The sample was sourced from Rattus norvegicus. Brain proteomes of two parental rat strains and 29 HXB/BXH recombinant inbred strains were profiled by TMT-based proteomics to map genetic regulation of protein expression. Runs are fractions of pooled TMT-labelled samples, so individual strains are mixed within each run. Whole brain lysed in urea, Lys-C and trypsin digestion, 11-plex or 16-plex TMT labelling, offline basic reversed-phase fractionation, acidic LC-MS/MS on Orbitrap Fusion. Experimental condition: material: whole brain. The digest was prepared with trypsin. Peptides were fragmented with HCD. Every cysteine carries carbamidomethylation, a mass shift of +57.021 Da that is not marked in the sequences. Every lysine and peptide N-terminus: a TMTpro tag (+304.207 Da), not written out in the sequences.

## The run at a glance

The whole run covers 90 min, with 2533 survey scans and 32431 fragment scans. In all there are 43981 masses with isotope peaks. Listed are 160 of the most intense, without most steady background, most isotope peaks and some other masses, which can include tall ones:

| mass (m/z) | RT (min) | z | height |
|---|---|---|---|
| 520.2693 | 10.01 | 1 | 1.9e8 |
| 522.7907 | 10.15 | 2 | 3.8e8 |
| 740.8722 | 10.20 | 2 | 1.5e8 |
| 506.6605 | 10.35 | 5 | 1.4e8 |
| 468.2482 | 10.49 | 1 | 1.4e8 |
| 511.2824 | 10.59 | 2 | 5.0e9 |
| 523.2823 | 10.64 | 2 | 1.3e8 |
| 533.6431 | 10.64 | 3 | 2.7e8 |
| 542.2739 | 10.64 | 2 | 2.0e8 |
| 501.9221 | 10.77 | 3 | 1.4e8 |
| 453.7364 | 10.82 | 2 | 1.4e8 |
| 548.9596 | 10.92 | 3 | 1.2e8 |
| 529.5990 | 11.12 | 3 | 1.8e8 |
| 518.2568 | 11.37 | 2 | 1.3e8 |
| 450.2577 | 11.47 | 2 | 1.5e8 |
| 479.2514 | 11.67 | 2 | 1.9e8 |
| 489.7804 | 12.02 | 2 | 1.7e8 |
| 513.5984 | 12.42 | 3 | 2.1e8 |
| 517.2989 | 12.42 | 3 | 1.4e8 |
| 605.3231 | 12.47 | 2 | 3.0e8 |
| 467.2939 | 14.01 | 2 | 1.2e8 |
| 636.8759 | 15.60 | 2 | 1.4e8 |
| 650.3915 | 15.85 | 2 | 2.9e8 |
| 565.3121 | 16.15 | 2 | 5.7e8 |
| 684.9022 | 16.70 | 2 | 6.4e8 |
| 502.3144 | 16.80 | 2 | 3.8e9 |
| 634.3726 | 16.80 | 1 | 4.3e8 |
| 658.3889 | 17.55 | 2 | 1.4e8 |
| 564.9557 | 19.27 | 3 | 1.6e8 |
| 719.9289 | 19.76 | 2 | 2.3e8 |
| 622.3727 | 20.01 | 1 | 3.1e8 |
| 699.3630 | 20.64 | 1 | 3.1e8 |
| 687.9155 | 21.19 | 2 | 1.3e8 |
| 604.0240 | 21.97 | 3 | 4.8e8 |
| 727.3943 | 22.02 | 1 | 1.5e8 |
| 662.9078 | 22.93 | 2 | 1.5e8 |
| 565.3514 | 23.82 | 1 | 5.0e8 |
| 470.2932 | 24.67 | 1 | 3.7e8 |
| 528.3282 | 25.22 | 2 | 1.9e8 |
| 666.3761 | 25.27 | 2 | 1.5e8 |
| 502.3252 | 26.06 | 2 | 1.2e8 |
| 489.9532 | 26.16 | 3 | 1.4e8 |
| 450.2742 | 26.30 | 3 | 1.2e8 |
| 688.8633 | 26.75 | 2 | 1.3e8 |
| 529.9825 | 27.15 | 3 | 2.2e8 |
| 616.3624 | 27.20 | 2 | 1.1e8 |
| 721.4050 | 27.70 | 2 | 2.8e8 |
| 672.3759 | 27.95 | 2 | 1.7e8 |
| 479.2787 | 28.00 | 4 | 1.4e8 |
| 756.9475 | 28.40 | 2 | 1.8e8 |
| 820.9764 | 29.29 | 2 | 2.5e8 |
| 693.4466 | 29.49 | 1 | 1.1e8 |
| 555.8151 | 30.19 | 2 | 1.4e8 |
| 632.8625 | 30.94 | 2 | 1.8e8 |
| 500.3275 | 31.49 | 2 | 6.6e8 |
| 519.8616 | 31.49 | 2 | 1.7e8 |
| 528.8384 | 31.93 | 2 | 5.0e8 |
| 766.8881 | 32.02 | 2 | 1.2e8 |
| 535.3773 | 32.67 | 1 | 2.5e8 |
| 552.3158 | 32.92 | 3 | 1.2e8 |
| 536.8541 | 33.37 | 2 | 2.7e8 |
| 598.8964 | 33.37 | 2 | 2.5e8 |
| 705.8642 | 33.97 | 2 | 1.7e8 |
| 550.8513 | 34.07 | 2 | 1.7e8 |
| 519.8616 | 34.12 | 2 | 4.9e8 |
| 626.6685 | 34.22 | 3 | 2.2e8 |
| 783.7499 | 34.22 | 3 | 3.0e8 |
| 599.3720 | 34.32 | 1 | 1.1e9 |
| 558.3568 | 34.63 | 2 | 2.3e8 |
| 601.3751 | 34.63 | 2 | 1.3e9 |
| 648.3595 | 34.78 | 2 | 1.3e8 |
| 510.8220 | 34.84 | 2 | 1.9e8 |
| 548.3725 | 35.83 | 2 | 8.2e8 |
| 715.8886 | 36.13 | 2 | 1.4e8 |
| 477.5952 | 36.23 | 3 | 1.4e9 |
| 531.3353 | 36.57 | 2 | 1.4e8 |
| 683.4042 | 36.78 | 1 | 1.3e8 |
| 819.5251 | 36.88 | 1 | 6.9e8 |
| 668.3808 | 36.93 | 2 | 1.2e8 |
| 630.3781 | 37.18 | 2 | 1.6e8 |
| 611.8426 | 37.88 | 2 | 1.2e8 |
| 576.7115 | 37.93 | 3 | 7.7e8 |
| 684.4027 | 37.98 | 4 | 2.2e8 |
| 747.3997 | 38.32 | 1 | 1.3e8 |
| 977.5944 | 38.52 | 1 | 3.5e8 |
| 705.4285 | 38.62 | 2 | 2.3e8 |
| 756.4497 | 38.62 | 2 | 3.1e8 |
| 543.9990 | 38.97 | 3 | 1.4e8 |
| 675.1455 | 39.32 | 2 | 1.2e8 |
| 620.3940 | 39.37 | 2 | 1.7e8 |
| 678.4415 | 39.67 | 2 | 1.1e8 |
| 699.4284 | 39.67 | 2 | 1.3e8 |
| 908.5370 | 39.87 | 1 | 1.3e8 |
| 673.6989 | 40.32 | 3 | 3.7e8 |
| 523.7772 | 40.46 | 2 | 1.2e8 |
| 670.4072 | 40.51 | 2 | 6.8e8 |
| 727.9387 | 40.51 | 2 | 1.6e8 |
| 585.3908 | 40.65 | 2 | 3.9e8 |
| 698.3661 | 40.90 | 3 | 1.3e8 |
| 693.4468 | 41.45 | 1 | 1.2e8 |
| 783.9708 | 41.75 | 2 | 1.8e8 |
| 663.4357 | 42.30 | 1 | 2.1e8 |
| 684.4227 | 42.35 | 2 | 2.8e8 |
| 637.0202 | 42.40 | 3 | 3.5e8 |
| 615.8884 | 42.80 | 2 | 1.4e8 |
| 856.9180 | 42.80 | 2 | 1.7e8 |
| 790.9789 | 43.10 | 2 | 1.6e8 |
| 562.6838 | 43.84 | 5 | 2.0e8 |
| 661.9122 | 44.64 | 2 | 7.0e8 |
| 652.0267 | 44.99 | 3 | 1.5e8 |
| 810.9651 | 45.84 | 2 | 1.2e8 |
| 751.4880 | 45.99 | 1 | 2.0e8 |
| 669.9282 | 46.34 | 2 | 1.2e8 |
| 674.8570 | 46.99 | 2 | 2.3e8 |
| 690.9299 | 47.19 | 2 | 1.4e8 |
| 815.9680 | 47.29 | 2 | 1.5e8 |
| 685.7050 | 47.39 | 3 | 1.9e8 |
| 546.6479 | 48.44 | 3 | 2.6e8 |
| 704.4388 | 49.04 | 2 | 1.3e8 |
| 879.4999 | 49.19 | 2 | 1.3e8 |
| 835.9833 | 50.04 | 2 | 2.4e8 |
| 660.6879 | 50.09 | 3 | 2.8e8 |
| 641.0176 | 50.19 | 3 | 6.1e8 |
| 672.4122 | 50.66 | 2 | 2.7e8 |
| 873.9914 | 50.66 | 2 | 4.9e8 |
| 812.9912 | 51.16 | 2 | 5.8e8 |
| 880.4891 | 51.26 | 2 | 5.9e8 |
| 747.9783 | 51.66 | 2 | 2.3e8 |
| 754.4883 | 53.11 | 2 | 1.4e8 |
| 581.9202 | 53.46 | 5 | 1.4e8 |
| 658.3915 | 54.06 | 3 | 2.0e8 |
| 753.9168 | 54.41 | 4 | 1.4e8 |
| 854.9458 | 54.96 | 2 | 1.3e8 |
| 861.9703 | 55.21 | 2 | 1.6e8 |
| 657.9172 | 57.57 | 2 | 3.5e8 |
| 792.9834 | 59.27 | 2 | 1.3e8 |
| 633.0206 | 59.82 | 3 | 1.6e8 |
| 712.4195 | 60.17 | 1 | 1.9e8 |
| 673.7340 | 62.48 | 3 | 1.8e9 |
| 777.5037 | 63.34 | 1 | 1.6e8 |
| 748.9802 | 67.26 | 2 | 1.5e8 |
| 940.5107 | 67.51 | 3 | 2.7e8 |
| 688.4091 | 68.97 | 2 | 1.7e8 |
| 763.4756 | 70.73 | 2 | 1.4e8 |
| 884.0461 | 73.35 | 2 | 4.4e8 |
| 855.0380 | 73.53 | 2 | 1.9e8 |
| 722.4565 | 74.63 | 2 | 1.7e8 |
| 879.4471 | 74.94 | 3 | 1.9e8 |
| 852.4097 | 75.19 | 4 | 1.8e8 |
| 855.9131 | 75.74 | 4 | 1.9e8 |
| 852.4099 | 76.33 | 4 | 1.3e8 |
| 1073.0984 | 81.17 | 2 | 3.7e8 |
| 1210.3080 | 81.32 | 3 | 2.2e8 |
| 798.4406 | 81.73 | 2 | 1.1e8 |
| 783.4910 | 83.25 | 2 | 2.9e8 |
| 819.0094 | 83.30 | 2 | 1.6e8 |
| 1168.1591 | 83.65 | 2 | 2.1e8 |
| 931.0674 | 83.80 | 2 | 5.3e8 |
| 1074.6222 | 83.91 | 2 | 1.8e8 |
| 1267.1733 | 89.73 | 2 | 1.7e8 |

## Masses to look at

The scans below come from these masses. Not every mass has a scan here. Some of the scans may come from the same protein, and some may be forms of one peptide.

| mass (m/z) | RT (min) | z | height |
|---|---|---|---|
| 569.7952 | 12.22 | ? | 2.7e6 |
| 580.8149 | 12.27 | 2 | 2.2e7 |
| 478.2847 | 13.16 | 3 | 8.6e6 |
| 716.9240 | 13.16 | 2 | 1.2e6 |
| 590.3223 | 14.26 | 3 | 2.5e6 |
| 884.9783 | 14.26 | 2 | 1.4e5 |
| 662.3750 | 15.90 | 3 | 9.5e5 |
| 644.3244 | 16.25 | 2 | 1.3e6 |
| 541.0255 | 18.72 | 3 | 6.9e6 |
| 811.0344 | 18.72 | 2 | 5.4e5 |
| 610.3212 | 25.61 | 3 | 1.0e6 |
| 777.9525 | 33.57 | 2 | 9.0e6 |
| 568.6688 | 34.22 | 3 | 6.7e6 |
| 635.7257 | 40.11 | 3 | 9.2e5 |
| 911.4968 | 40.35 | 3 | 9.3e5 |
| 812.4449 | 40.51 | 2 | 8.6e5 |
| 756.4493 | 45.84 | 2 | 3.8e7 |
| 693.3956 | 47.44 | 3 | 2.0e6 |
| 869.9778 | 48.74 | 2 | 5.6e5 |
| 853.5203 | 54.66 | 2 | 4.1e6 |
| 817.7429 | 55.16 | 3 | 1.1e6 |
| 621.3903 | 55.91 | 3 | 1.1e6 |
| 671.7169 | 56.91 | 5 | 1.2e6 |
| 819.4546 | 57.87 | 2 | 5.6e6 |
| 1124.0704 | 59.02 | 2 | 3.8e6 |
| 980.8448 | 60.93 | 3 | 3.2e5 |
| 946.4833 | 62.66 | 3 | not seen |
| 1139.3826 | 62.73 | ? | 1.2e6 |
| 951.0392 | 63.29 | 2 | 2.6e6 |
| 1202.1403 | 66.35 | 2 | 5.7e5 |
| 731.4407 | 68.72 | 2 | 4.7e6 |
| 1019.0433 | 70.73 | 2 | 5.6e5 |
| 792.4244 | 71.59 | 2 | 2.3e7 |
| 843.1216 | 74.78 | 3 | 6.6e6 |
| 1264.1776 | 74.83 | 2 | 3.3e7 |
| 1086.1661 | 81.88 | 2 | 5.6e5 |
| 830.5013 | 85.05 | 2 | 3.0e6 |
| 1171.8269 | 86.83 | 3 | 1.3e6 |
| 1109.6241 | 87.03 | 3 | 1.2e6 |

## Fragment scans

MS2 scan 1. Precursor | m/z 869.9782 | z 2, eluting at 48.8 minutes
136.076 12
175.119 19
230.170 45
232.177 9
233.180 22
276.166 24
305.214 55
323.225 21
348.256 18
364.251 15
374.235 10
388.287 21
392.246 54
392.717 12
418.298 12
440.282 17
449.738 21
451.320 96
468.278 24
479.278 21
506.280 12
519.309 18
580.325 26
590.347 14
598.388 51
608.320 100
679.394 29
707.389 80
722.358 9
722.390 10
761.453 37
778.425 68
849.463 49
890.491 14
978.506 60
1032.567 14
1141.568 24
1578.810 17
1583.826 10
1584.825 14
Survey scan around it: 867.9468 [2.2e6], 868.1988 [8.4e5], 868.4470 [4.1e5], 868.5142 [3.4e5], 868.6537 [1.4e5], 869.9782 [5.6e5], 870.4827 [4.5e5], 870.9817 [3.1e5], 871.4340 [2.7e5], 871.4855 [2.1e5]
ID: SSEVAAEYFK
Match confidence: confident
Source protein: Sodium sulfate cotransporter-2 (Slc13a4, Q5EC47)
What each peak is:
y1	451.320
y2	598.388
y3	761.453
y4	890.491
y6	1032.567
b1	392.246
b2	479.278
b3	608.320
b4	707.389
b5	778.425
b6	849.463
b7	978.506
b8	1141.568
a1	364.251
a3	580.325
a4	679.394
Y immonium	136.076
cleaved tag	305.214

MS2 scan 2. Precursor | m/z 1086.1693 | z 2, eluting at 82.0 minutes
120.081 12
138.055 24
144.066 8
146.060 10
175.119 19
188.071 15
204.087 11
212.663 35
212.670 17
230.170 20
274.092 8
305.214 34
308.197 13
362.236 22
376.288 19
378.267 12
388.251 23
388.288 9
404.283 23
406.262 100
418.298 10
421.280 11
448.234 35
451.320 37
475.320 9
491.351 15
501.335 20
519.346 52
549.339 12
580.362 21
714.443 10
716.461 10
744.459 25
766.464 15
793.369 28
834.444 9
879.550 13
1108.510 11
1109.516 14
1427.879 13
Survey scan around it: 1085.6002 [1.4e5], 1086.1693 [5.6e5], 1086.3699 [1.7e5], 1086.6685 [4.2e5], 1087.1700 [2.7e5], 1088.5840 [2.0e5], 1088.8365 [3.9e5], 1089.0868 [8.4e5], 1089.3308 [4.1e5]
ID: TIPQPPILQLSVEK
Match confidence: confident
Source protein: SEC24 homolog A, COPII coat complex component (Sec24a, D3ZZA8)
What each peak is:
y1	451.320
y2	580.362
y4	766.464
y5	879.550
y10	1427.879
y10++	714.443
b1	406.262
b2	519.346
b4	744.459
b2-H2O	501.335
a1	378.267
a2	491.351
a4	716.461
PPI internal	308.197
PPIL internal	421.280
PPILQ internal	549.339
cleaved tag	305.214
Further peaks fit a co-eluting peptide: VGCNVLDTVDMVDCLR, charge 2, m/z 1085.53; its peaks: y1 175.119, y3 448.234, y6 793.369, b5 834.444, y9 1108.510

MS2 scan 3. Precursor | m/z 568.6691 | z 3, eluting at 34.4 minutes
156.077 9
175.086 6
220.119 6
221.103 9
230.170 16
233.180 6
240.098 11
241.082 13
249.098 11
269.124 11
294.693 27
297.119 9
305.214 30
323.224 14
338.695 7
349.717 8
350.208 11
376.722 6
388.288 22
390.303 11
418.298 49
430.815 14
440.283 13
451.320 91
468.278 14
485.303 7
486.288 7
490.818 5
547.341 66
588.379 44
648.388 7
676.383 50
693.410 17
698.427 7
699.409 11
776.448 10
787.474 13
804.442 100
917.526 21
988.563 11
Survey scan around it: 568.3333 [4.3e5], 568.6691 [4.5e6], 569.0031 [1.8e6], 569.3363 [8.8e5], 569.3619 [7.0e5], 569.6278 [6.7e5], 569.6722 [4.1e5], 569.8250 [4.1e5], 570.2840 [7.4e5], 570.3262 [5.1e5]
ID: LEEQIAQHK
Match confidence: confident
Source protein: Dystonin (Dst, A0A8I5ZQD4)
What each peak is:
y1	451.320
y2	588.379
y2++	294.693
y4	787.474
b1	418.298
b2	547.341
b3	676.383
b4	804.442
b5	917.526
b6	988.563
y3-H2O	698.427
y3-NH3	699.409
y3-NH3++	350.208
a1	390.303
a3	648.388
a4	776.448
cleaved tag	305.214

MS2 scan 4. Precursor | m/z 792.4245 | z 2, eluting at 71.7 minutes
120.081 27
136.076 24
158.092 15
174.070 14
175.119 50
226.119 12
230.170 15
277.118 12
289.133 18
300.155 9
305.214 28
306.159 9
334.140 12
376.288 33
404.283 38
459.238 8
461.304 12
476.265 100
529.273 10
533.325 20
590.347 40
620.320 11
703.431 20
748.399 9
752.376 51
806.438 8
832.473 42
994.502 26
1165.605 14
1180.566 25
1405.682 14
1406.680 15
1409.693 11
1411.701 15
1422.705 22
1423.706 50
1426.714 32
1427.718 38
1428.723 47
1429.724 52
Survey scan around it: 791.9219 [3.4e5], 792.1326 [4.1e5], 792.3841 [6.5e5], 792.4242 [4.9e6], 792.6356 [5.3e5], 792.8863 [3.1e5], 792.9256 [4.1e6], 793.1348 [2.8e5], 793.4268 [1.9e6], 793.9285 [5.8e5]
ID: VGEIEFEGLMR
Match confidence: confident
Source protein: Gamma-adducin (Add3, Q62847)
What each peak is:
y1	175.119
y2	306.159
y4	476.265
y6	752.376
y8	994.502
y10	1180.566
b1	404.283
b2	461.304
b3	590.347
b4	703.431
b5	832.473
b8	1165.605
y1-NH3	158.092
y2-NH3	289.133
y4-NH3	459.238
a1	376.288
EF internal	277.118
GEI internal	300.155
FEG internal	334.140
F immonium	120.081
cleaved tag	305.214

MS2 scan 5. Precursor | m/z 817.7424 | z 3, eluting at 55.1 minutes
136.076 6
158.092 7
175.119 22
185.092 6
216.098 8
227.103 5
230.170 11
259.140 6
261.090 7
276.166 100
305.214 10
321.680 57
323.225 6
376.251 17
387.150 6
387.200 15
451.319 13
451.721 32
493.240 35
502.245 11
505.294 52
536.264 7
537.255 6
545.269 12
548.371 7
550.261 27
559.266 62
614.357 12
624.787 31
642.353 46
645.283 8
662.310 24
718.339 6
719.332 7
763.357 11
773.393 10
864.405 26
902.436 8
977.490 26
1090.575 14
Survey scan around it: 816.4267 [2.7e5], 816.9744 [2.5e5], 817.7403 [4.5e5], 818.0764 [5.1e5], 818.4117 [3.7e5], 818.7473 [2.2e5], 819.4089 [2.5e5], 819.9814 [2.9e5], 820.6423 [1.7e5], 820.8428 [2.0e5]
ID: AEHMETNMLILTTPSSDTR
Match confidence: confident
Source protein: Myosin phosphatase Rho-interacting protein (Mprip, Q9ERE6)
What each peak is:
y1	175.119
y2	276.166
y6	662.310
y7	763.357
y8	864.405
y9	977.490
y10	1090.575
b1	376.251
b2	505.294
b3	642.353
b3++	321.680
b4	773.393
b4++	387.200
b5	902.436
b5++	451.721
b6++	502.245
b7++	559.266
b8++	624.787
y1-NH3	158.092
y2-NH3	259.140
y6-NH3	645.283
b6-H2O++	493.240
b7-H2O++	550.261
a3	614.357
PS internal	185.092
TN internal	216.098
ME internal	261.090
PSSD internal	387.150
cleaved tag	305.214

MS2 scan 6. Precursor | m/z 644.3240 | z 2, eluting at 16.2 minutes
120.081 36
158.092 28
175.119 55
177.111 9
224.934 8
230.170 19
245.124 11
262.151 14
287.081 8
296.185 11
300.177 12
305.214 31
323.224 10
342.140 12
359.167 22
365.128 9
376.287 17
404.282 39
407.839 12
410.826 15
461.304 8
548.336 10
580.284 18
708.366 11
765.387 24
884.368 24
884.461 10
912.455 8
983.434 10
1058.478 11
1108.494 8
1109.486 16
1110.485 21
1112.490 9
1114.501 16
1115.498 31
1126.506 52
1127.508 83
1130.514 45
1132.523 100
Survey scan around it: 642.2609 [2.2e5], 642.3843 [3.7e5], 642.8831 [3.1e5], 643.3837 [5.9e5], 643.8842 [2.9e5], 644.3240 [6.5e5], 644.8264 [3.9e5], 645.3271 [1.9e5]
ID: VGSCGFNSR
Match confidence: confident
Source protein: Long-chain fatty acid transport protein 1 (Slc27a1, P97849)
What each peak is:
y1	175.119
y2	262.151
y5	580.284
y8	884.368
b1	404.282
b2	461.304
b3	548.336
b4	708.366
b5	765.387
b6	912.455
y1-NH3	158.092
y2-NH3	245.124
y3-NH3	359.167
a1	376.287
a6	884.461
CGF internal	365.128
F immonium	120.081
cleaved tag	305.214

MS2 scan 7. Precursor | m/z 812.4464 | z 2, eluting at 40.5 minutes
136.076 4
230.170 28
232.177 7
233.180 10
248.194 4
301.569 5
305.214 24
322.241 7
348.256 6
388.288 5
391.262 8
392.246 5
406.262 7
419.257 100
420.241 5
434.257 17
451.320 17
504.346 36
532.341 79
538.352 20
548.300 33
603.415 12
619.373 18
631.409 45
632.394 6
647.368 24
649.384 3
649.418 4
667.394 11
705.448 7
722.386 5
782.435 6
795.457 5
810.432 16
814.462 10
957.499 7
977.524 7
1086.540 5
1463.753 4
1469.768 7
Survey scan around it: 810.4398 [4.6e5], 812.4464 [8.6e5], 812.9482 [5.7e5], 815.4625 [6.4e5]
ID: ENVYFESK
Match confidence: confident
Source protein: Alpha-catulin (Ctnnal1, D4A739)
What each peak is:
y1	451.320
y2	538.352
y3	667.394
y4	814.462
y5	977.524
b1	434.257
b2	548.300
b3	647.368
b4	810.432
b5	957.499
b6	1086.540
y3-H2O	649.384
a1	406.262
a3	619.373
a4	782.435
Y immonium	136.076
cleaved tag	305.214

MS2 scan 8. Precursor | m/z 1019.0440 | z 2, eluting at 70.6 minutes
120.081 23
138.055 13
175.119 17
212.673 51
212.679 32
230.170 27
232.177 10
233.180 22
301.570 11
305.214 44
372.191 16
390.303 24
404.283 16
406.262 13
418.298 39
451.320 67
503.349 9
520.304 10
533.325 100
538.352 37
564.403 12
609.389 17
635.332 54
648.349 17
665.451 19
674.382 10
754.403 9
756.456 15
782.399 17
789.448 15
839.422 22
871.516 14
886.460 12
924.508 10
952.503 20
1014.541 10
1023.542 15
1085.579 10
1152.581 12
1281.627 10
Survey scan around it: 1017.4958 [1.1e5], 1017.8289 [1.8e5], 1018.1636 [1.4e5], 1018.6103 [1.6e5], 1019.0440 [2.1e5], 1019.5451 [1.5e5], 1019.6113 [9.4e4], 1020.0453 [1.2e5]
ID: TNDFGLAEEFASK
Match confidence: confident
Source protein: Protein TANC2 (Tanc1, A6JF67)
What each peak is:
y1	451.320
y2	538.352
y3	609.389
y4	756.456
y6	1014.541
y7	1085.579
b1	406.262
b2	520.304
b3	635.332
b4	782.399
b5	839.422
b6	952.503
b7	1023.542
b8	1152.581
b9	1281.627
a4	754.403
a6	924.508
F immonium	120.081
cleaved tag	305.214

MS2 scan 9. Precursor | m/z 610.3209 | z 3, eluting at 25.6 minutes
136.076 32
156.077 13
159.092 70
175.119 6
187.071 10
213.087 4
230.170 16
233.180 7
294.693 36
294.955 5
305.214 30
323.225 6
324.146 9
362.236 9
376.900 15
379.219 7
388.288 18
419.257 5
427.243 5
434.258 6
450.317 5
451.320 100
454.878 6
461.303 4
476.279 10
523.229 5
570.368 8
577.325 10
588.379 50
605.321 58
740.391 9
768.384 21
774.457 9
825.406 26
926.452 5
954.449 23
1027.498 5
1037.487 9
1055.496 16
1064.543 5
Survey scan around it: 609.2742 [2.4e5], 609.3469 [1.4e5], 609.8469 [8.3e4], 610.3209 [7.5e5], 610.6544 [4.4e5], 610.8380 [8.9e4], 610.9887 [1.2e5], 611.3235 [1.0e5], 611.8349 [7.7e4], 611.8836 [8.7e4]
ID: GGGEYGETWHK
Match confidence: confident
Source protein: Prolyl endopeptidase (Prep, O70196)
What each peak is:
y1	451.320
y2	588.379
y2++	294.693
y3	774.457
b1	362.236
b2	419.257
b3	476.279
b4	605.321
b5	768.384
b6	825.406
b7	954.449
b8	1055.496
y2-H2O	570.368
y3-NH3++	379.219
b8-H2O	1037.487
a4	577.325
a5	740.391
a7	926.452
a8	1027.498
GE internal	187.071
WH internal	324.146
Y immonium	136.076
W immonium	159.092
cleaved tag	305.214

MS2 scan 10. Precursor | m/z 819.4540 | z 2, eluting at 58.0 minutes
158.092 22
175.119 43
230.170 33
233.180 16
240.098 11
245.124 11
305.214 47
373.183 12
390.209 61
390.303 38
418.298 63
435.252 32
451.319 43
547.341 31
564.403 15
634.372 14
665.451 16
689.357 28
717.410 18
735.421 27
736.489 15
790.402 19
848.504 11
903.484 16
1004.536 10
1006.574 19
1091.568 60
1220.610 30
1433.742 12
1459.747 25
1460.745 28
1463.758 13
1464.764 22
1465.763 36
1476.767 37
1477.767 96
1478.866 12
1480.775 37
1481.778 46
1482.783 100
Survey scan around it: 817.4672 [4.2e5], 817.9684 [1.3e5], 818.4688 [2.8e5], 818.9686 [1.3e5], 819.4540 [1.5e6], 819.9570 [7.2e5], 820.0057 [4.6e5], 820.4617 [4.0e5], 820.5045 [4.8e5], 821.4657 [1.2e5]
ID: LESTLTGLEQSR
Match confidence: confident
Source protein: Spectrin repeat containing nuclear envelope protein 1 (Syne1, A0ABK0LEP2)
What each peak is:
y1	175.119
y3	390.209
y6	689.357
y7	790.402
y8	903.484
y9	1004.536
y10	1091.568
y11	1220.610
b1	418.298
b2	547.341
b3	634.372
b4	735.421
b5	848.504
b7	1006.574
y1-NH3	158.092
y2-NH3	245.124
y3-NH3	373.183
b4-H2O	717.410
a1	390.303
cleaved tag	305.214

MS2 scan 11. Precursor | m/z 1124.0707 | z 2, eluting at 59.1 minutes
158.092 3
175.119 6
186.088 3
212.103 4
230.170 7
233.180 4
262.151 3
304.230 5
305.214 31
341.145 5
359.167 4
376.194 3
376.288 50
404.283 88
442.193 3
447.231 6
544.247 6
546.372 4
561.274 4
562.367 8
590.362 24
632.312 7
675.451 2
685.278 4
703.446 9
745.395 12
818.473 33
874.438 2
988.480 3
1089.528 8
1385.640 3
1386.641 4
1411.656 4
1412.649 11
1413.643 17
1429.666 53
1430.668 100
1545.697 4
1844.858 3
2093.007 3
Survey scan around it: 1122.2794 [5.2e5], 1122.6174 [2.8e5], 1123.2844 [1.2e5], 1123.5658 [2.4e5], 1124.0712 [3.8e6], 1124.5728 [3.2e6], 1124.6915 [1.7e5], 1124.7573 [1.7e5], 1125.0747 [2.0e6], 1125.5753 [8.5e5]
ID: VWLDPNETNEIANANSR
Match confidence: confident
Source protein: Large ribosomal subunit protein eL19 (Rpl19, P84100)
What each peak is:
y1	175.119
y2	262.151
y3	376.194
y4	447.231
y5	561.274
y6	632.312
y7	745.395
y8	874.438
y9	988.480
y10	1089.528
y13	1429.666
b1	404.283
b2	590.362
b3	703.446
b4	818.473
y1-NH3	158.092
y3-NH3	359.167
y5-NH3	544.247
y13-H2O	1411.656
y13-NH3	1412.649
a1	376.288
a2	562.367
a3	675.451
AN internal	186.088
PN internal	212.103
PNE internal	341.145
PNET internal	442.193
PNETNE internal	685.278
cleaved tag	305.214
y13-NH3 isotope	1413.643

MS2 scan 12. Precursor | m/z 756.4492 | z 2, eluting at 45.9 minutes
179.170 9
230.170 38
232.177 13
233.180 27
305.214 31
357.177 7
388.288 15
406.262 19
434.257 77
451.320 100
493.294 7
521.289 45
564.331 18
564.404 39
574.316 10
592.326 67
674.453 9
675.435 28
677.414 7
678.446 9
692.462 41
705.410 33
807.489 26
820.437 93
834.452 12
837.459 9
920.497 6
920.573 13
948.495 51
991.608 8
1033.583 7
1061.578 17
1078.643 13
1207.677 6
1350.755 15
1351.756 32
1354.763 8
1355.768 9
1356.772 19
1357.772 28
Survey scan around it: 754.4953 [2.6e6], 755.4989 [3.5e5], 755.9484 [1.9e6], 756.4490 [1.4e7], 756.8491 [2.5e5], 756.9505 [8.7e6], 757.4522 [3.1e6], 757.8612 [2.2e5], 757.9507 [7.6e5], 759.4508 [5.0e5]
ID: ESALENLK
Match confidence: confident
Source protein: Spectrin repeat containing nuclear envelope protein 1 (Syne1, A0ABK0LEP2)
What each peak is:
y1	451.320
y2	564.404
y3	678.446
y4	807.489
y5	920.573
y6	991.608
y7	1078.643
b1	434.257
b2	521.289
b3	592.326
b4	705.410
b5	834.452
b6	948.495
b7	1061.578
b3-H2O	574.316
a1	406.262
a2	493.294
a3	564.331
a4	677.414
a6	920.497
a7	1033.583
LEN internal	357.177
cleaved tag	305.214

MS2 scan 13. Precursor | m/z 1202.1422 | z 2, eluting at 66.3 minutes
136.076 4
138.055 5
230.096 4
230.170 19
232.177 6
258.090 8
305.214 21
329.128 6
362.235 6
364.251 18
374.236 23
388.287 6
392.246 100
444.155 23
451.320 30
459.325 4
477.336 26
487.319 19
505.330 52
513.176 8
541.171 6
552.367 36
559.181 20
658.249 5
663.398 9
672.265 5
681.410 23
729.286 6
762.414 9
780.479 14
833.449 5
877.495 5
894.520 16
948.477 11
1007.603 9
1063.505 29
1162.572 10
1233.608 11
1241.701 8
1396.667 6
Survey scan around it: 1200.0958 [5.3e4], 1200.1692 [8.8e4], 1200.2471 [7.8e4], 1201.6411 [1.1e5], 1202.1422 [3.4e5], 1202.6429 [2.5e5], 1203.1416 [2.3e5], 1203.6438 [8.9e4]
ID: SLPCADDVAYINVETK
Match confidence: confident
Source protein: GSK3B-interacting protein (Gskip, Q5PPI3)
What each peak is:
y1	451.320
y2	552.367
y3	681.410
y4	780.479
y5	894.520
y6	1007.603
y8	1241.701
b1	392.246
b2	505.330
b4	762.414
b5	833.449
b6	948.477
b7	1063.505
b8	1162.572
b9	1233.608
b10	1396.667
y3-H2O	663.398
y5-NH3	877.495
b2-H2O	487.319
a1	364.251
a2	477.336
PC-CO internal	230.096
PC internal	258.090
PCA internal	329.128
PCAD internal	444.155
PCADD internal	559.181
PCADDV internal	658.249
Y immonium	136.076
cleaved tag	305.214

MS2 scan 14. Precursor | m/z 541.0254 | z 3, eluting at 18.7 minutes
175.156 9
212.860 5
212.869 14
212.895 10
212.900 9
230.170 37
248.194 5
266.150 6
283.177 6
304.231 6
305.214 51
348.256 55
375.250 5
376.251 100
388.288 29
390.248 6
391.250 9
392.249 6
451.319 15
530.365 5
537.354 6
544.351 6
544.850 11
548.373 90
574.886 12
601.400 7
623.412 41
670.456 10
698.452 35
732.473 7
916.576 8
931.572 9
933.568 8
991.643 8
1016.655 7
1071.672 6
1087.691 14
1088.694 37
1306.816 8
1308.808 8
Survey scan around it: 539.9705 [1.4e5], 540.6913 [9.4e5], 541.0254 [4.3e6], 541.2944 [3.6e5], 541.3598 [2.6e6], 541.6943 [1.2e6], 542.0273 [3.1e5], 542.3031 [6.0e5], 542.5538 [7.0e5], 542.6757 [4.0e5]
ID: APPAKPK
Match confidence: fairly confident
Source protein: Myelin-associated oligodendrocyte basic protein (Mobp, Q63327)
What each peak is:
y1	451.319
y2	548.373
y5++	574.886
y6++	623.412
b1	376.251
b5++	537.354
y2-H2O	530.365
a1	348.256
PPA internal	266.150
PAK internal	601.400
PPAK internal	698.452
cleaved tag	305.214

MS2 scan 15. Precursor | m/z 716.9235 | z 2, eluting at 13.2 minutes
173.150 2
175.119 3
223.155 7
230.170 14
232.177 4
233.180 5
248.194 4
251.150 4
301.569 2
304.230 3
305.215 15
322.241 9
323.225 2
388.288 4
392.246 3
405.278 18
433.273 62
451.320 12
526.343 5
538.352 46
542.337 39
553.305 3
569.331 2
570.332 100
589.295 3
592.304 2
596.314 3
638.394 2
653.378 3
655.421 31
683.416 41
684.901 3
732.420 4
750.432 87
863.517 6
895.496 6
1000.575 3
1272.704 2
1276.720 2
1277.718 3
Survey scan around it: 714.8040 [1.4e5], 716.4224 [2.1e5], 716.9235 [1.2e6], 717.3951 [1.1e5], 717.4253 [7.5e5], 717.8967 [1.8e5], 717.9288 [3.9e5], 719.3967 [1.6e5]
ID: QHIPDSK
Match confidence: confident
Source protein: ATP-binding cassette, subfamily A (ABC1), member 8a (Abca8a, D3ZCF8)
What each peak is:
y1	451.320
y2	538.352
y3	653.378
y4	750.432
y5	863.517
y6	1000.575
b1	433.273
b2	570.332
b3	683.416
b5	895.496
y4-H2O	732.420
b2-NH3	553.305
a1	405.278
a2	542.337
a3	655.421
HI-CO internal	223.155
HI internal	251.150
cleaved tag	305.215

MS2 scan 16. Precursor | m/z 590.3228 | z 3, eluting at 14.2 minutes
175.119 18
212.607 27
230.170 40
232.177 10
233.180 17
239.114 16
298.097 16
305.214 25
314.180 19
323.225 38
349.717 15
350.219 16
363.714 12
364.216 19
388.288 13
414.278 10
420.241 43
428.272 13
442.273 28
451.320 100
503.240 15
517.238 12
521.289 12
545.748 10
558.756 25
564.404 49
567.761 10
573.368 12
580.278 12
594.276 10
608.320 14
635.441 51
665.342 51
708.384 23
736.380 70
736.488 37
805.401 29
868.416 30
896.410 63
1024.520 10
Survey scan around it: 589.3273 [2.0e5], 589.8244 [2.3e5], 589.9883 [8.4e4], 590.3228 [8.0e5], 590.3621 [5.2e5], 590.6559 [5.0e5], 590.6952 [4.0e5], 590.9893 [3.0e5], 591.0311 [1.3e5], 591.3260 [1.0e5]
ID: DTSGACHTALK
Match confidence: confident
Source protein: Spectrin repeat containing nuclear envelope protein 1 (Syne1, A0ABK0LEP2)
What each peak is:
y1	451.320
y2	564.404
y3	635.441
y4	736.488
b1	420.241
b2	521.289
b3	608.320
b4	665.342
b5	736.380
b6	896.410
b7++	517.238
b8++	567.761
y5-H2O++	428.272
b8-H2O++	558.756
b9-H2O++	594.276
a5	708.384
a6	868.416
HT internal	239.114
CH internal	298.097
cleaved tag	305.214

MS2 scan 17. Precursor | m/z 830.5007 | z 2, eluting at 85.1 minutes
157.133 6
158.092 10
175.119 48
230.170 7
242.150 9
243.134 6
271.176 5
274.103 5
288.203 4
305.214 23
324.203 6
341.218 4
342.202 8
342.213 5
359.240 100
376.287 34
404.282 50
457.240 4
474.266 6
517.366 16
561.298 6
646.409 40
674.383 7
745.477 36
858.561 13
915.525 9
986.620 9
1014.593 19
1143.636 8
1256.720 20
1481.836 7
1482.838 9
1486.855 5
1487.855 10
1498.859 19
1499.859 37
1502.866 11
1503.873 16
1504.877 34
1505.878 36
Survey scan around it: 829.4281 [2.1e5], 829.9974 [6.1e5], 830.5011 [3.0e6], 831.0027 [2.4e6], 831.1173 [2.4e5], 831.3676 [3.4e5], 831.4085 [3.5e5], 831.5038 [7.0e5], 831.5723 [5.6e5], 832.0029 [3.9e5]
ID: VLEVLQLSDALR
Match confidence: confident
Source protein: Cysteine--tRNA ligase, cytoplasmic (Cars1, A6HYC6)
What each peak is:
y1	175.119
y2	288.203
y3	359.240
y4	474.266
y5	561.298
y6	674.383
y8	915.525
y9	1014.593
y10	1143.636
y11	1256.720
b1	404.282
b2	517.366
b3	646.409
b4	745.477
b5	858.561
b6	986.620
y1-NH3	158.092
y2-NH3	271.176
y3-NH3	342.213
y4-NH3	457.240
a1	376.287
LQ internal	242.150
LE internal	243.134
SDA internal	274.103
VLQ internal	341.218
LEV internal	342.202
cleaved tag	305.214

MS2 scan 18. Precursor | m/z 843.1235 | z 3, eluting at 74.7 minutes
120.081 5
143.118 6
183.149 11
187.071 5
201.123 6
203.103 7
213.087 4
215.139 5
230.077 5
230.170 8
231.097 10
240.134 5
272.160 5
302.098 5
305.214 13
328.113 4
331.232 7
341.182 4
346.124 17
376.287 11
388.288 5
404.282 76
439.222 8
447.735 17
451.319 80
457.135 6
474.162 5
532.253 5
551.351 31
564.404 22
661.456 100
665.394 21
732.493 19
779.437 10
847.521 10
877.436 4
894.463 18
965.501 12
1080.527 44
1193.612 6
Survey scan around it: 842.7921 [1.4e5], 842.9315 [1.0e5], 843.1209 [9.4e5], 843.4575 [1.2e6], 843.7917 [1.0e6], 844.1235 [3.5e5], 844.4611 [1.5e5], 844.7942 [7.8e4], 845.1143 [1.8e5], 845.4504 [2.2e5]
ID: VFNNDADLSGITEDAPLK
Match confidence: confident
Source protein: Alpha-1-antiproteinase (Serpina1, P17475)
What each peak is:
y1	451.319
y2	564.404
y3	661.456
y3++	331.232
y4	732.493
y5	847.521
b1	404.282
b2	551.351
b3	665.394
b4	779.437
b5	894.463
b6	965.501
b7	1080.527
b8	1193.612
b5-NH3	877.436
a1	376.287
DA internal	187.071
LS internal	201.123
TE-CO internal	203.103
TE-H2O internal	213.087
IT internal	215.139
ND internal	230.077
TE internal	231.097
GIT internal	272.160
DAD internal	302.098
TED-H2O internal	328.113
TED internal	346.124
F immonium	120.081
cleaved tag	305.214

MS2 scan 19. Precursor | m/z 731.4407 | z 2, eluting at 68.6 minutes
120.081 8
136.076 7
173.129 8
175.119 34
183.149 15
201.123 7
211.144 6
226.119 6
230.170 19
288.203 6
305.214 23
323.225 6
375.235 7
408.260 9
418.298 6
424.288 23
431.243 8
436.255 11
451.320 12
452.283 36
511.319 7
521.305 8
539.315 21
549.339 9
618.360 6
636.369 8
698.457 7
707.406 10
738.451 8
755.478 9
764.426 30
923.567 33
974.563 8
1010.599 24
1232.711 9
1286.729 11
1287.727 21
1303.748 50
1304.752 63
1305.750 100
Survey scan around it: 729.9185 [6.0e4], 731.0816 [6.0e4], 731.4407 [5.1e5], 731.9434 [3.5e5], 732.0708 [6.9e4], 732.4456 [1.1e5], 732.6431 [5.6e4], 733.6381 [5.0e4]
ID: FSPAGPILSIR
Match confidence: confident
Source protein: Polyadenylate-binding protein 1 (Pabpc1, Q9EPH8)
What each peak is:
y1	175.119
y2	288.203
y3	375.235
y6	698.457
y7	755.478
y9	923.567
y10	1010.599
b1	452.283
b2	539.315
b3	636.369
b4	707.406
b5	764.426
b7	974.563
y7-NH3	738.451
b2-H2O	521.305
b3-H2O	618.360
a1	424.288
a2	511.319
LS-CO internal	173.129
PI-CO internal	183.149
LS internal	201.123
PI internal	211.144
PAG internal	226.119
PAGPI internal	436.255
PAGPIL internal	549.339
F immonium	120.081
cleaved tag	305.214

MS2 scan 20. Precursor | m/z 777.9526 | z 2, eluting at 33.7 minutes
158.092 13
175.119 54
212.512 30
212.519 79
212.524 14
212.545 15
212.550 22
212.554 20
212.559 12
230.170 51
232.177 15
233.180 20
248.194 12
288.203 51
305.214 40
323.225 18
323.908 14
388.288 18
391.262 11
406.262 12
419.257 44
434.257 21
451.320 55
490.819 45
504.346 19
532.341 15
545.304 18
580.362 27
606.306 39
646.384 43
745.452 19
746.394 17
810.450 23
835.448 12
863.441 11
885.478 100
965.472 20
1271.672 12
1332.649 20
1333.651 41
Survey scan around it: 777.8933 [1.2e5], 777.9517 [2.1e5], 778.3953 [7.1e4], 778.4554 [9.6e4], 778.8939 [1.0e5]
ID: NQVSLEEK
Match confidence: doubtful
Runners-up: NISQDLEK (doubtful)
More than one peptide fits the precursor and some of the fragments.
Source protein: Activating signal cointegrator 1 (Trip4, A0A8I6A5V7), if the peptide is right
What each peak is under the best match:
y1	451.320
y2	580.362
b1	419.257
b3	646.384
a1	391.262
cleaved tag	305.214

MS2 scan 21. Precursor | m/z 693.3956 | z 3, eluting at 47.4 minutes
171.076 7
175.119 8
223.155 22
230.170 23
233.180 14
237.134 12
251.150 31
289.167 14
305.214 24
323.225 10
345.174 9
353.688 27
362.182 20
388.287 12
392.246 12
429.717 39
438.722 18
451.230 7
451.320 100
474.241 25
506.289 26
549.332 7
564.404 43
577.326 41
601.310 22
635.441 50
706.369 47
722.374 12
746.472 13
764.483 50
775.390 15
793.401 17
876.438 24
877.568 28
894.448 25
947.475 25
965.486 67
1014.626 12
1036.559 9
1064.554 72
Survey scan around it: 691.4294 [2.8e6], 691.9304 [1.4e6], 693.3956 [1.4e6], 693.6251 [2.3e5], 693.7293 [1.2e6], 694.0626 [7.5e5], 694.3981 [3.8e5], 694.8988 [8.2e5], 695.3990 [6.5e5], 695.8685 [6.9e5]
ID: SNAESTAVHLEALK
Match confidence: confident
Source protein: Spectrin repeat containing nuclear envelope protein 1 (Syne1, A0ABK0LEP2)
What each peak is:
y1	451.320
y2	564.404
y3	635.441
y4	764.483
y5	877.568
y6	1014.626
b1	392.246
b2	506.289
b3	577.326
b4	706.369
b5	793.401
b6	894.448
b7	965.486
b8	1064.554
b9++	601.310
b11++	722.374
y4-H2O	746.472
b5-H2O	775.390
b6-H2O	876.438
b7-H2O	947.475
a3	549.332
a8	1036.559
HL-CO internal	223.155
VH internal	237.134
HL internal	251.150
HLEA internal	451.230
cleaved tag	305.214

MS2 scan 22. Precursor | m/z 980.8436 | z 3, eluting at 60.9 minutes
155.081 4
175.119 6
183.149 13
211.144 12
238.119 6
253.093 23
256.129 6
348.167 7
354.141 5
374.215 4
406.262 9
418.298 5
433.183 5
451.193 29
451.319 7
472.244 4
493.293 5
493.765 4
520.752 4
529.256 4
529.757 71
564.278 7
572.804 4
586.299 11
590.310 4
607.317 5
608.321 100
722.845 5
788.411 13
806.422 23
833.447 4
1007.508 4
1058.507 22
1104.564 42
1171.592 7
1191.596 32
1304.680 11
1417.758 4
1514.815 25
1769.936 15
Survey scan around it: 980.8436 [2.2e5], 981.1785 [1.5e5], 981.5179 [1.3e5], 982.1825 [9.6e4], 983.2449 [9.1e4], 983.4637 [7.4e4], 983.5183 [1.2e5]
ID: TSDPTHDLPGTPLLSPSSSTSALGAAR
Match confidence: confident
Source protein: Protein TANC2 (Tanc1, A6JF67)
What each peak is:
y1	175.119
y4	374.215
y9	833.447
y11	1007.508
y12	1104.564
y13	1191.596
y14	1304.680
y15	1417.758
y16	1514.815
y19	1769.936
b1	406.262
b2	493.293
b3	608.321
b5	806.422
b6++	472.244
b7	1058.507
b7++	529.757
b8	1171.592
b8++	586.299
b3-H2O	590.310
b5-H2O	788.411
b7-H2O++	520.752
PG internal	155.081
LP-CO internal	183.149
LP internal	211.144
PGT-H2O internal	238.119
HD internal	253.093
PGT internal	256.129
THD internal	354.141
DPTH internal	451.193
PTHDL internal	564.278

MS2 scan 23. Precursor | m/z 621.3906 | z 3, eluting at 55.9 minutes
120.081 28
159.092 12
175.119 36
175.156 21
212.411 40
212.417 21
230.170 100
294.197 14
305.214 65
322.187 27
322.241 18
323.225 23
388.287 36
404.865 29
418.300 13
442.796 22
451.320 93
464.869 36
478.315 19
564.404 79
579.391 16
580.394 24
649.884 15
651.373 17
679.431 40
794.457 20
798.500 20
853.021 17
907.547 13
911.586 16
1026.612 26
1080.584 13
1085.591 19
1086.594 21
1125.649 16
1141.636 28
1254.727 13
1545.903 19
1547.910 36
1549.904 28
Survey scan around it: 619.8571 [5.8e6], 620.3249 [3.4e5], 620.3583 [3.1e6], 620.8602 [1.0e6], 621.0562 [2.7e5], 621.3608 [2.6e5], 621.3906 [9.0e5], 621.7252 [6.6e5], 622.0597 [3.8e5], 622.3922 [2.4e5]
ID: KFAIDDLK
Match confidence: confident
Source protein: Spectrin repeat containing nuclear envelope protein 1 (Syne1, A0ABK0LEP2)
What each peak is:
y1	451.320
y2	564.404
y3	679.431
y4	794.457
y5	907.547
y7	1125.649
b2++	442.796
b3++	478.315
b6++	649.884
F immonium	120.081
cleaved tag	305.214

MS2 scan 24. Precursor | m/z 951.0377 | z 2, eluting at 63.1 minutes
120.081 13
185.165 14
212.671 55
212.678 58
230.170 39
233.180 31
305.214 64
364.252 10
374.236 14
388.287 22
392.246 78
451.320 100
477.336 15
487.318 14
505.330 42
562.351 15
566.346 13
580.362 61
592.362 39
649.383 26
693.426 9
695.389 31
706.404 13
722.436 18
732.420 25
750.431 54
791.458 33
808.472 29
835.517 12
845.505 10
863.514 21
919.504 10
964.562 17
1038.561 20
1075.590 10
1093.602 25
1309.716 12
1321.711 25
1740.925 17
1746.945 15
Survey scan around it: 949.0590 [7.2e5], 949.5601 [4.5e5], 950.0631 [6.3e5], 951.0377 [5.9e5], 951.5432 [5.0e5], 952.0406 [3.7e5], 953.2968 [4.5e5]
ID: SLSGTLTELDEK
Match confidence: confident
Source protein: Dystonin (Dst, A0A8I5ZQD4)
What each peak is:
y1	451.320
y2	580.362
y3	695.389
y4	808.472
y6	1038.561
y9	1309.716
b1	392.246
b2	505.330
b3	592.362
b4	649.383
b5	750.431
b6	863.514
b7	964.562
b8	1093.602
b10	1321.711
y2-H2O	562.351
y5-H2O	919.504
b2-H2O	487.318
b5-H2O	732.420
b6-H2O	845.505
b8-H2O	1075.590
a1	364.252
a2	477.336
a5	722.436
a6	835.517
cleaved tag	305.214

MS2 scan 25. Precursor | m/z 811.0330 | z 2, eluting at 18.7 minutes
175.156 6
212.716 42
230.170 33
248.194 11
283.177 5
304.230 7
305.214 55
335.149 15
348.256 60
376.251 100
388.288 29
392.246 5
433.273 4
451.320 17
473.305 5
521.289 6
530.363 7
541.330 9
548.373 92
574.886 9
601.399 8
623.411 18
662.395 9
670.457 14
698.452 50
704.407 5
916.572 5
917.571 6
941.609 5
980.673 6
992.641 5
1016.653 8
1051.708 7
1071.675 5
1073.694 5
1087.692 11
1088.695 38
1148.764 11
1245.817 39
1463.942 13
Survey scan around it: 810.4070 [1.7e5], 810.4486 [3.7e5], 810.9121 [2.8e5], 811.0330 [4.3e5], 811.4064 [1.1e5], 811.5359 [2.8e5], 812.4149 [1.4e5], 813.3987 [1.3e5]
Same neutral mass as scan 14, in a different charge state and at about the same time. Recurring here: scan 14's b1, y1, y2, y5++ and y6++.
ID: APPAKPK
Match confidence: confident
Source protein: Myelin-associated oligodendrocyte basic protein (Mobp, Q63327)
What each peak is:
y1	451.320
y2	548.373
y3	980.673
y4	1051.708
y5	1148.764
y5++	574.886
y6	1245.817
y6++	623.411
b1	376.251
b2	473.305
b5	1073.694
y2-H2O	530.363
a1	348.256
PAK internal	601.399
PPAK internal	698.452
cleaved tag	305.214

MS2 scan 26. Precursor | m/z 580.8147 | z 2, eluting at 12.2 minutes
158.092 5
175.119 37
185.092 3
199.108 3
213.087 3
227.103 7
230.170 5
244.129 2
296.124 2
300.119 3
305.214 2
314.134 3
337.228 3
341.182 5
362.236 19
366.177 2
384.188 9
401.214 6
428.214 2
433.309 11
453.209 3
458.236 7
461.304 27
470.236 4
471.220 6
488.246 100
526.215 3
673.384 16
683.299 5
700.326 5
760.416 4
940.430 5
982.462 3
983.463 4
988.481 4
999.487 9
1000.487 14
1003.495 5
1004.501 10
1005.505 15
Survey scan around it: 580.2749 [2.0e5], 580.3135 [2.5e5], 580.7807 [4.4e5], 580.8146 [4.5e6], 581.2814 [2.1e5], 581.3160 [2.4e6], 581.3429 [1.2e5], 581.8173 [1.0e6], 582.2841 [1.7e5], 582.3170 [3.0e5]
ID: GVPDSPER
Match confidence: confident
Source protein: Glutamate decarboxylase 1 (Gad1, P18088)
What each peak is:
y1	175.119
y3	401.214
y4	488.246
y6	700.326
b1	362.236
b2	461.304
b4	673.384
b5	760.416
y1-NH3	158.092
y3-NH3	384.188
y4-H2O	470.236
y4-NH3	471.220
y6-NH3	683.299
a2	433.309
SP internal	185.092
PE-CO internal	199.108
PD internal	213.087
PE internal	227.103
SPE-H2O internal	296.124
PDS internal	300.119
SPE internal	314.134
PDSPE internal	526.215
cleaved tag	305.214

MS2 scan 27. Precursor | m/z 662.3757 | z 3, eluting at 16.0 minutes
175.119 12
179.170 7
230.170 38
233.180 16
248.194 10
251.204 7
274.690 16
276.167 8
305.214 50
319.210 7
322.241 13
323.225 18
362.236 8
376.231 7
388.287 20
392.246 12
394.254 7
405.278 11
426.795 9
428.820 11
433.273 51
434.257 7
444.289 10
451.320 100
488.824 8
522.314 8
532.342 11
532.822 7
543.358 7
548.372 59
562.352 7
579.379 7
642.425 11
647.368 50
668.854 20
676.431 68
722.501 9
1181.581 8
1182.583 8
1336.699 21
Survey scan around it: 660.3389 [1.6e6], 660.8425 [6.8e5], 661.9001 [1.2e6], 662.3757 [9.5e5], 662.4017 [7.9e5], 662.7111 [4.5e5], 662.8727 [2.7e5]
ID: RVVSTSGTEDTPK
Match confidence: tentative
Source protein: Patatin-like phospholipase domain containing 6 (Pnpla6, M0R715), if the peptide is right
What each peak is:
y1	451.320
y2	548.372
y2++	274.690
b10	1336.699
b10++	668.854
b2-NH3	543.358
b3-NH3	642.425
cleaved tag	305.214

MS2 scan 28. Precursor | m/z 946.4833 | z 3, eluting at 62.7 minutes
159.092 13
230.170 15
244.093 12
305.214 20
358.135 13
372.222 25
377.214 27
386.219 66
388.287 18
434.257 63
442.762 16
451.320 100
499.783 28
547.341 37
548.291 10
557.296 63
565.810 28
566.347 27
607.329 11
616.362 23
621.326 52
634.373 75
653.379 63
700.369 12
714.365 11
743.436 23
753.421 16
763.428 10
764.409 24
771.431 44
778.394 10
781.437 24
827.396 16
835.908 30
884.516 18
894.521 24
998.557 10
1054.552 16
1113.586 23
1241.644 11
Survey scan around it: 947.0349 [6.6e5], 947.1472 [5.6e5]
ID: EISHLNDQWQDLCLQSDK
Match confidence: confident
Source protein: Spectrin repeat containing nuclear envelope protein 1 (Syne1, A0ABK0LEP2)
What each peak is:
y1	451.320
y2	566.347
y3	653.379
y4	781.437
y5	894.521
y6	1054.552
b1	434.257
b2	547.341
b3	634.373
b4	771.431
b4++	386.219
b5	884.516
b5++	442.762
b6	998.557
b6++	499.783
b7	1113.586
b7++	557.296
b8	1241.644
b8++	621.326
b9++	714.365
b10++	778.394
b11++	835.908
y4-H2O	763.428
y4-NH3	764.409
b3-H2O	616.362
b4-H2O	753.421
b4-H2O++	377.214
b7-H2O++	548.291
b11-NH3++	827.396
a4	743.436
DQ internal	244.093
NDQ internal	358.135
W immonium	159.092
cleaved tag	305.214

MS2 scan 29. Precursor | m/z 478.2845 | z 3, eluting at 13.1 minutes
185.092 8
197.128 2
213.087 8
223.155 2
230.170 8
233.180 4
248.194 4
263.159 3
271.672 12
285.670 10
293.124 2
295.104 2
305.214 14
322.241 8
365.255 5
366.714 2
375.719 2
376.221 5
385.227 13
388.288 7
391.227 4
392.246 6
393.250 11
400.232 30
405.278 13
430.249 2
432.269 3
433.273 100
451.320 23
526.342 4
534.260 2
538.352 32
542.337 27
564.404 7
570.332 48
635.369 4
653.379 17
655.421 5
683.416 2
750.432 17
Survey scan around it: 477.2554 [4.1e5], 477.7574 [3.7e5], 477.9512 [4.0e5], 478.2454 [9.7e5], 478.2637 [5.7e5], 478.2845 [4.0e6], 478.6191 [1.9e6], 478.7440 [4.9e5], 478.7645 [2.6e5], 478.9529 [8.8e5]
Same neutral mass as scan 15, in a different charge state and at about the same time. Shared peaks include scan 15's b1, b2, b3, y1, y2, y3 and y4.
ID: QHIPDSK
Match confidence: confident
Source protein: ATP-binding cassette, subfamily A (ABC1), member 8a (Abca8a, D3ZCF8)
What each peak is:
y1	451.320
y2	538.352
y3	653.379
y4	750.432
y4++	375.719
b1	433.273
b2	570.332
b2++	285.670
b3	683.416
y3-H2O	635.369
y4-H2O++	366.714
a1	405.278
a2	542.337
a3	655.421
PD-CO internal	185.092
PD internal	213.087
cleaved tag	305.214

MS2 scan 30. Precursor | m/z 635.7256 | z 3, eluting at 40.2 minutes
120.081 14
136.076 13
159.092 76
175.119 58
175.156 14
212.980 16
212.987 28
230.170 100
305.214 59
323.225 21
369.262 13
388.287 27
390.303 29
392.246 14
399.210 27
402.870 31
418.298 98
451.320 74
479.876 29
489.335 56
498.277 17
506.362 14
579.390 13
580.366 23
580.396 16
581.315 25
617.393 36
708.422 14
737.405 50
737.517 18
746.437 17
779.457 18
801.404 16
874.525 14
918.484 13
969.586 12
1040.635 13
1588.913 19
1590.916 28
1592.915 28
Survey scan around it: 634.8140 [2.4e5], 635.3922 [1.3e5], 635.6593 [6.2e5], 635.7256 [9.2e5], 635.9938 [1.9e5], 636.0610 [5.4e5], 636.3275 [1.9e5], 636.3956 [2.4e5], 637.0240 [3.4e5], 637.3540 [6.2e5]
ID: KLFEAQEK
Match confidence: fairly confident
Source protein: Cysteine--tRNA ligase, cytoplasmic (Cars1, A6HYC6)
What each peak is:
y1	451.320
y2	580.366
y3	708.422
y4	779.457
b1	737.517
b1++	369.262
F immonium	120.081
cleaved tag	305.214

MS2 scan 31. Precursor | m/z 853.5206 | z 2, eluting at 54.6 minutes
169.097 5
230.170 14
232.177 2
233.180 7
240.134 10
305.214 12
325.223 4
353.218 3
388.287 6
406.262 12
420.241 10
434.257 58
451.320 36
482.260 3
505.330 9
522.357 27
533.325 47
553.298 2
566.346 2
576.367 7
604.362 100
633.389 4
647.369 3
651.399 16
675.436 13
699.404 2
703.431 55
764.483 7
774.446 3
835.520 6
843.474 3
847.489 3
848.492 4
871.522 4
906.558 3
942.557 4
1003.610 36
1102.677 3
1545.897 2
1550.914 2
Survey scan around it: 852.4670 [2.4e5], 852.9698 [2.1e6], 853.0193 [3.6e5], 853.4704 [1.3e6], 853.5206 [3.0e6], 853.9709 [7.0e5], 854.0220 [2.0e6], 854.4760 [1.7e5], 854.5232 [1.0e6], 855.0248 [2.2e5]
ID: EVAVPAAIEAK
Match confidence: confident
Source protein: Leucine-rich repeat and fibronectin type III domain-containing protein 1 (Lrfn1, P0C7J6)
What each peak is:
y1	451.320
y2	522.357
y3	651.399
y4	764.483
y5	835.520
y6	906.558
y7	1003.610
y8	1102.677
b1	434.257
b2	533.325
b3	604.362
b4	703.431
b6	871.522
b7	942.557
y3-H2O	633.389
a1	406.262
a2	505.330
a3	576.367
a4	675.436
PA internal	169.097
PAA internal	240.134
PAAI internal	353.218
PAAIE internal	482.260
PAAIEA internal	553.298
cleaved tag	305.214

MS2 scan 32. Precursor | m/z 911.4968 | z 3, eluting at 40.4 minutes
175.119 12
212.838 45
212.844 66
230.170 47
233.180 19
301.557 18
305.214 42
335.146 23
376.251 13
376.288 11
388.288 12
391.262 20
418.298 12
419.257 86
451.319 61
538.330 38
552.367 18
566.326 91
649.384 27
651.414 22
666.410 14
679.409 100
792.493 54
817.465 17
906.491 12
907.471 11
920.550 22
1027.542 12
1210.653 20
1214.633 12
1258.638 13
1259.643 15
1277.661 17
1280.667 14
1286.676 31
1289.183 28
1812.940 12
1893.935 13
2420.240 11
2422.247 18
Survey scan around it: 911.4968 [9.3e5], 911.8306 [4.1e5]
ID: NFLLQGSSTNRPTASTSNTK
Match confidence: fairly confident
Source protein: Rab effector MyRIP (Myrip, Q7TNY7)
What each peak is:
y1	451.319
y2	552.367
y3	666.410
y9	1210.653
y15	1812.940
y17++	1027.542
b1	419.257
b2	566.326
b3	679.409
b4	792.493
b5	920.550
y3-NH3	649.384
a1	391.262
a2	538.330
a3	651.414
cleaved tag	305.214

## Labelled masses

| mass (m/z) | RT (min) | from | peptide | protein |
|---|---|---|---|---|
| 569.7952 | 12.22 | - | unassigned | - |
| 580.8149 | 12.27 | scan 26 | GVPDSPER | Gad1 |
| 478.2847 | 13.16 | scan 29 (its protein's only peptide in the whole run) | QHIPDSK | Abca8a (rests on one peptide) |
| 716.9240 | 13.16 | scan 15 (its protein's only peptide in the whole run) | QHIPDSK | Abca8a (rests on one peptide) |
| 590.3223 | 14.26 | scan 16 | DTSGACHTALK | Syne1 |
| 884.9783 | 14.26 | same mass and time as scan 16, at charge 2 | DTSGACHTALK | Syne1 |
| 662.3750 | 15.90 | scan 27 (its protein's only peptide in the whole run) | RVVSTSGTEDTPK (uncertain) | Pnpla6, if the peptide is right (rests on one peptide) |
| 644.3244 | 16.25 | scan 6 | VGSCGFNSR | Slc27a1 |
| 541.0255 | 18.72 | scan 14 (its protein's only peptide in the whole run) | APPAKPK | Mobp (rests on one peptide) |
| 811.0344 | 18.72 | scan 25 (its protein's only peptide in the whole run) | APPAKPK | Mobp (rests on one peptide) |
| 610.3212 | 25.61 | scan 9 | GGGEYGETWHK | Prep |
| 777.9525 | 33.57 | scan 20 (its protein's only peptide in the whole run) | NQVSLEEK (only a guess) | Trip4, if the peptide is right (rests on one peptide) |
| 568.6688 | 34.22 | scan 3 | LEEQIAQHK | Dst |
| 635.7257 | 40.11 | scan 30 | KLFEAQEK | Cars1 |
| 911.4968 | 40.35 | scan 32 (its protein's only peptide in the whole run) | NFLLQGSSTNRPTASTSNTK | Myrip (rests on one peptide) |
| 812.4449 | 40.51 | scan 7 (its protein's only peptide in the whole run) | ENVYFESK | Ctnnal1 (rests on one peptide) |
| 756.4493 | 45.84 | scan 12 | ESALENLK | Syne1 |
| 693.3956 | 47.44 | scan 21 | SNAESTAVHLEALK | Syne1 |
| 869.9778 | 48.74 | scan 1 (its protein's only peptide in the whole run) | SSEVAAEYFK | Slc13a4 (rests on one peptide) |
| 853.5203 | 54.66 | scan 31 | EVAVPAAIEAK | Lrfn1 |
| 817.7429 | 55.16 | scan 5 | AEHMETNMLILTTPSSDTR | Mprip |
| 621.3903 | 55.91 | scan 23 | KFAIDDLK | Syne1 |
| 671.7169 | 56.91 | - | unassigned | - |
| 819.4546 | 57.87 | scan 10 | LESTLTGLEQSR | Syne1 |
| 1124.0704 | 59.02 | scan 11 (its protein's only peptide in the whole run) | VWLDPNETNEIANANSR | Rpl19 (rests on one peptide) |
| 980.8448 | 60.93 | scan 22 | TSDPTHDLPGTPLLSPSSSTSALGAAR | Tanc1 |
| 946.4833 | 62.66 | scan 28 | EISHLNDQWQDLCLQSDK | Syne1 |
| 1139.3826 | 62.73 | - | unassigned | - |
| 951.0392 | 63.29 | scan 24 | SLSGTLTELDEK | Dst |
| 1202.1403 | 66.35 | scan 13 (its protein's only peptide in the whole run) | SLPCADDVAYINVETK | Gskip (rests on one peptide) |
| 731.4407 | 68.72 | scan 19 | FSPAGPILSIR | Pabpc1 |
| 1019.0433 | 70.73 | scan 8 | TNDFGLAEEFASK | Tanc1 |
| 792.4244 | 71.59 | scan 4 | VGEIEFEGLMR | Add3 |
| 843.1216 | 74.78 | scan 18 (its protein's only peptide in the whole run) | VFNNDADLSGITEDAPLK | Serpina1 (rests on one peptide) |
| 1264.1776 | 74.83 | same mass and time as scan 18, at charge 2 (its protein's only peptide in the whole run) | VFNNDADLSGITEDAPLK | Serpina1 (rests on one peptide) |
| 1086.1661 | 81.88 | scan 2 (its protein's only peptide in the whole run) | TIPQPPILQLSVEK | Sec24a (rests on one peptide) |
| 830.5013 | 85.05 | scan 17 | VLEVLQLSDALR | Cars1 |
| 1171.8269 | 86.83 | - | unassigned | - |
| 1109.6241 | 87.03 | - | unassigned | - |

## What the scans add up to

- Scans 3 and 24: 2 peptides of Dystonin (Dst, A0A8I5ZQD4). These scans cover residues 4840-4851 and 5630-5638 of its 7701 residues.
- Scans 8 and 22: 2 peptides of Protein TANC2 (Tanc1, A6JF67). These scans cover residues 448-474 and 1346-1358 of its 1856 residues.
- Scans 10, 12, 16, 21, 23 and 28: 6 peptides of Spectrin repeat containing nuclear envelope protein 1 (Syne1, A0ABK0LEP2). These scans cover residues 1086-1096, 1305-1316, 3153-3160, 4198-4215, 4254-4267 and 4277-4284 of its 8820 residues.
- Scans 17 and 30: 2 peptides of Cysteine--tRNA ligase, cytoplasmic (Cars1, A6HYC6). These scans cover residues 690-701 and 809-816 of its 831 residues.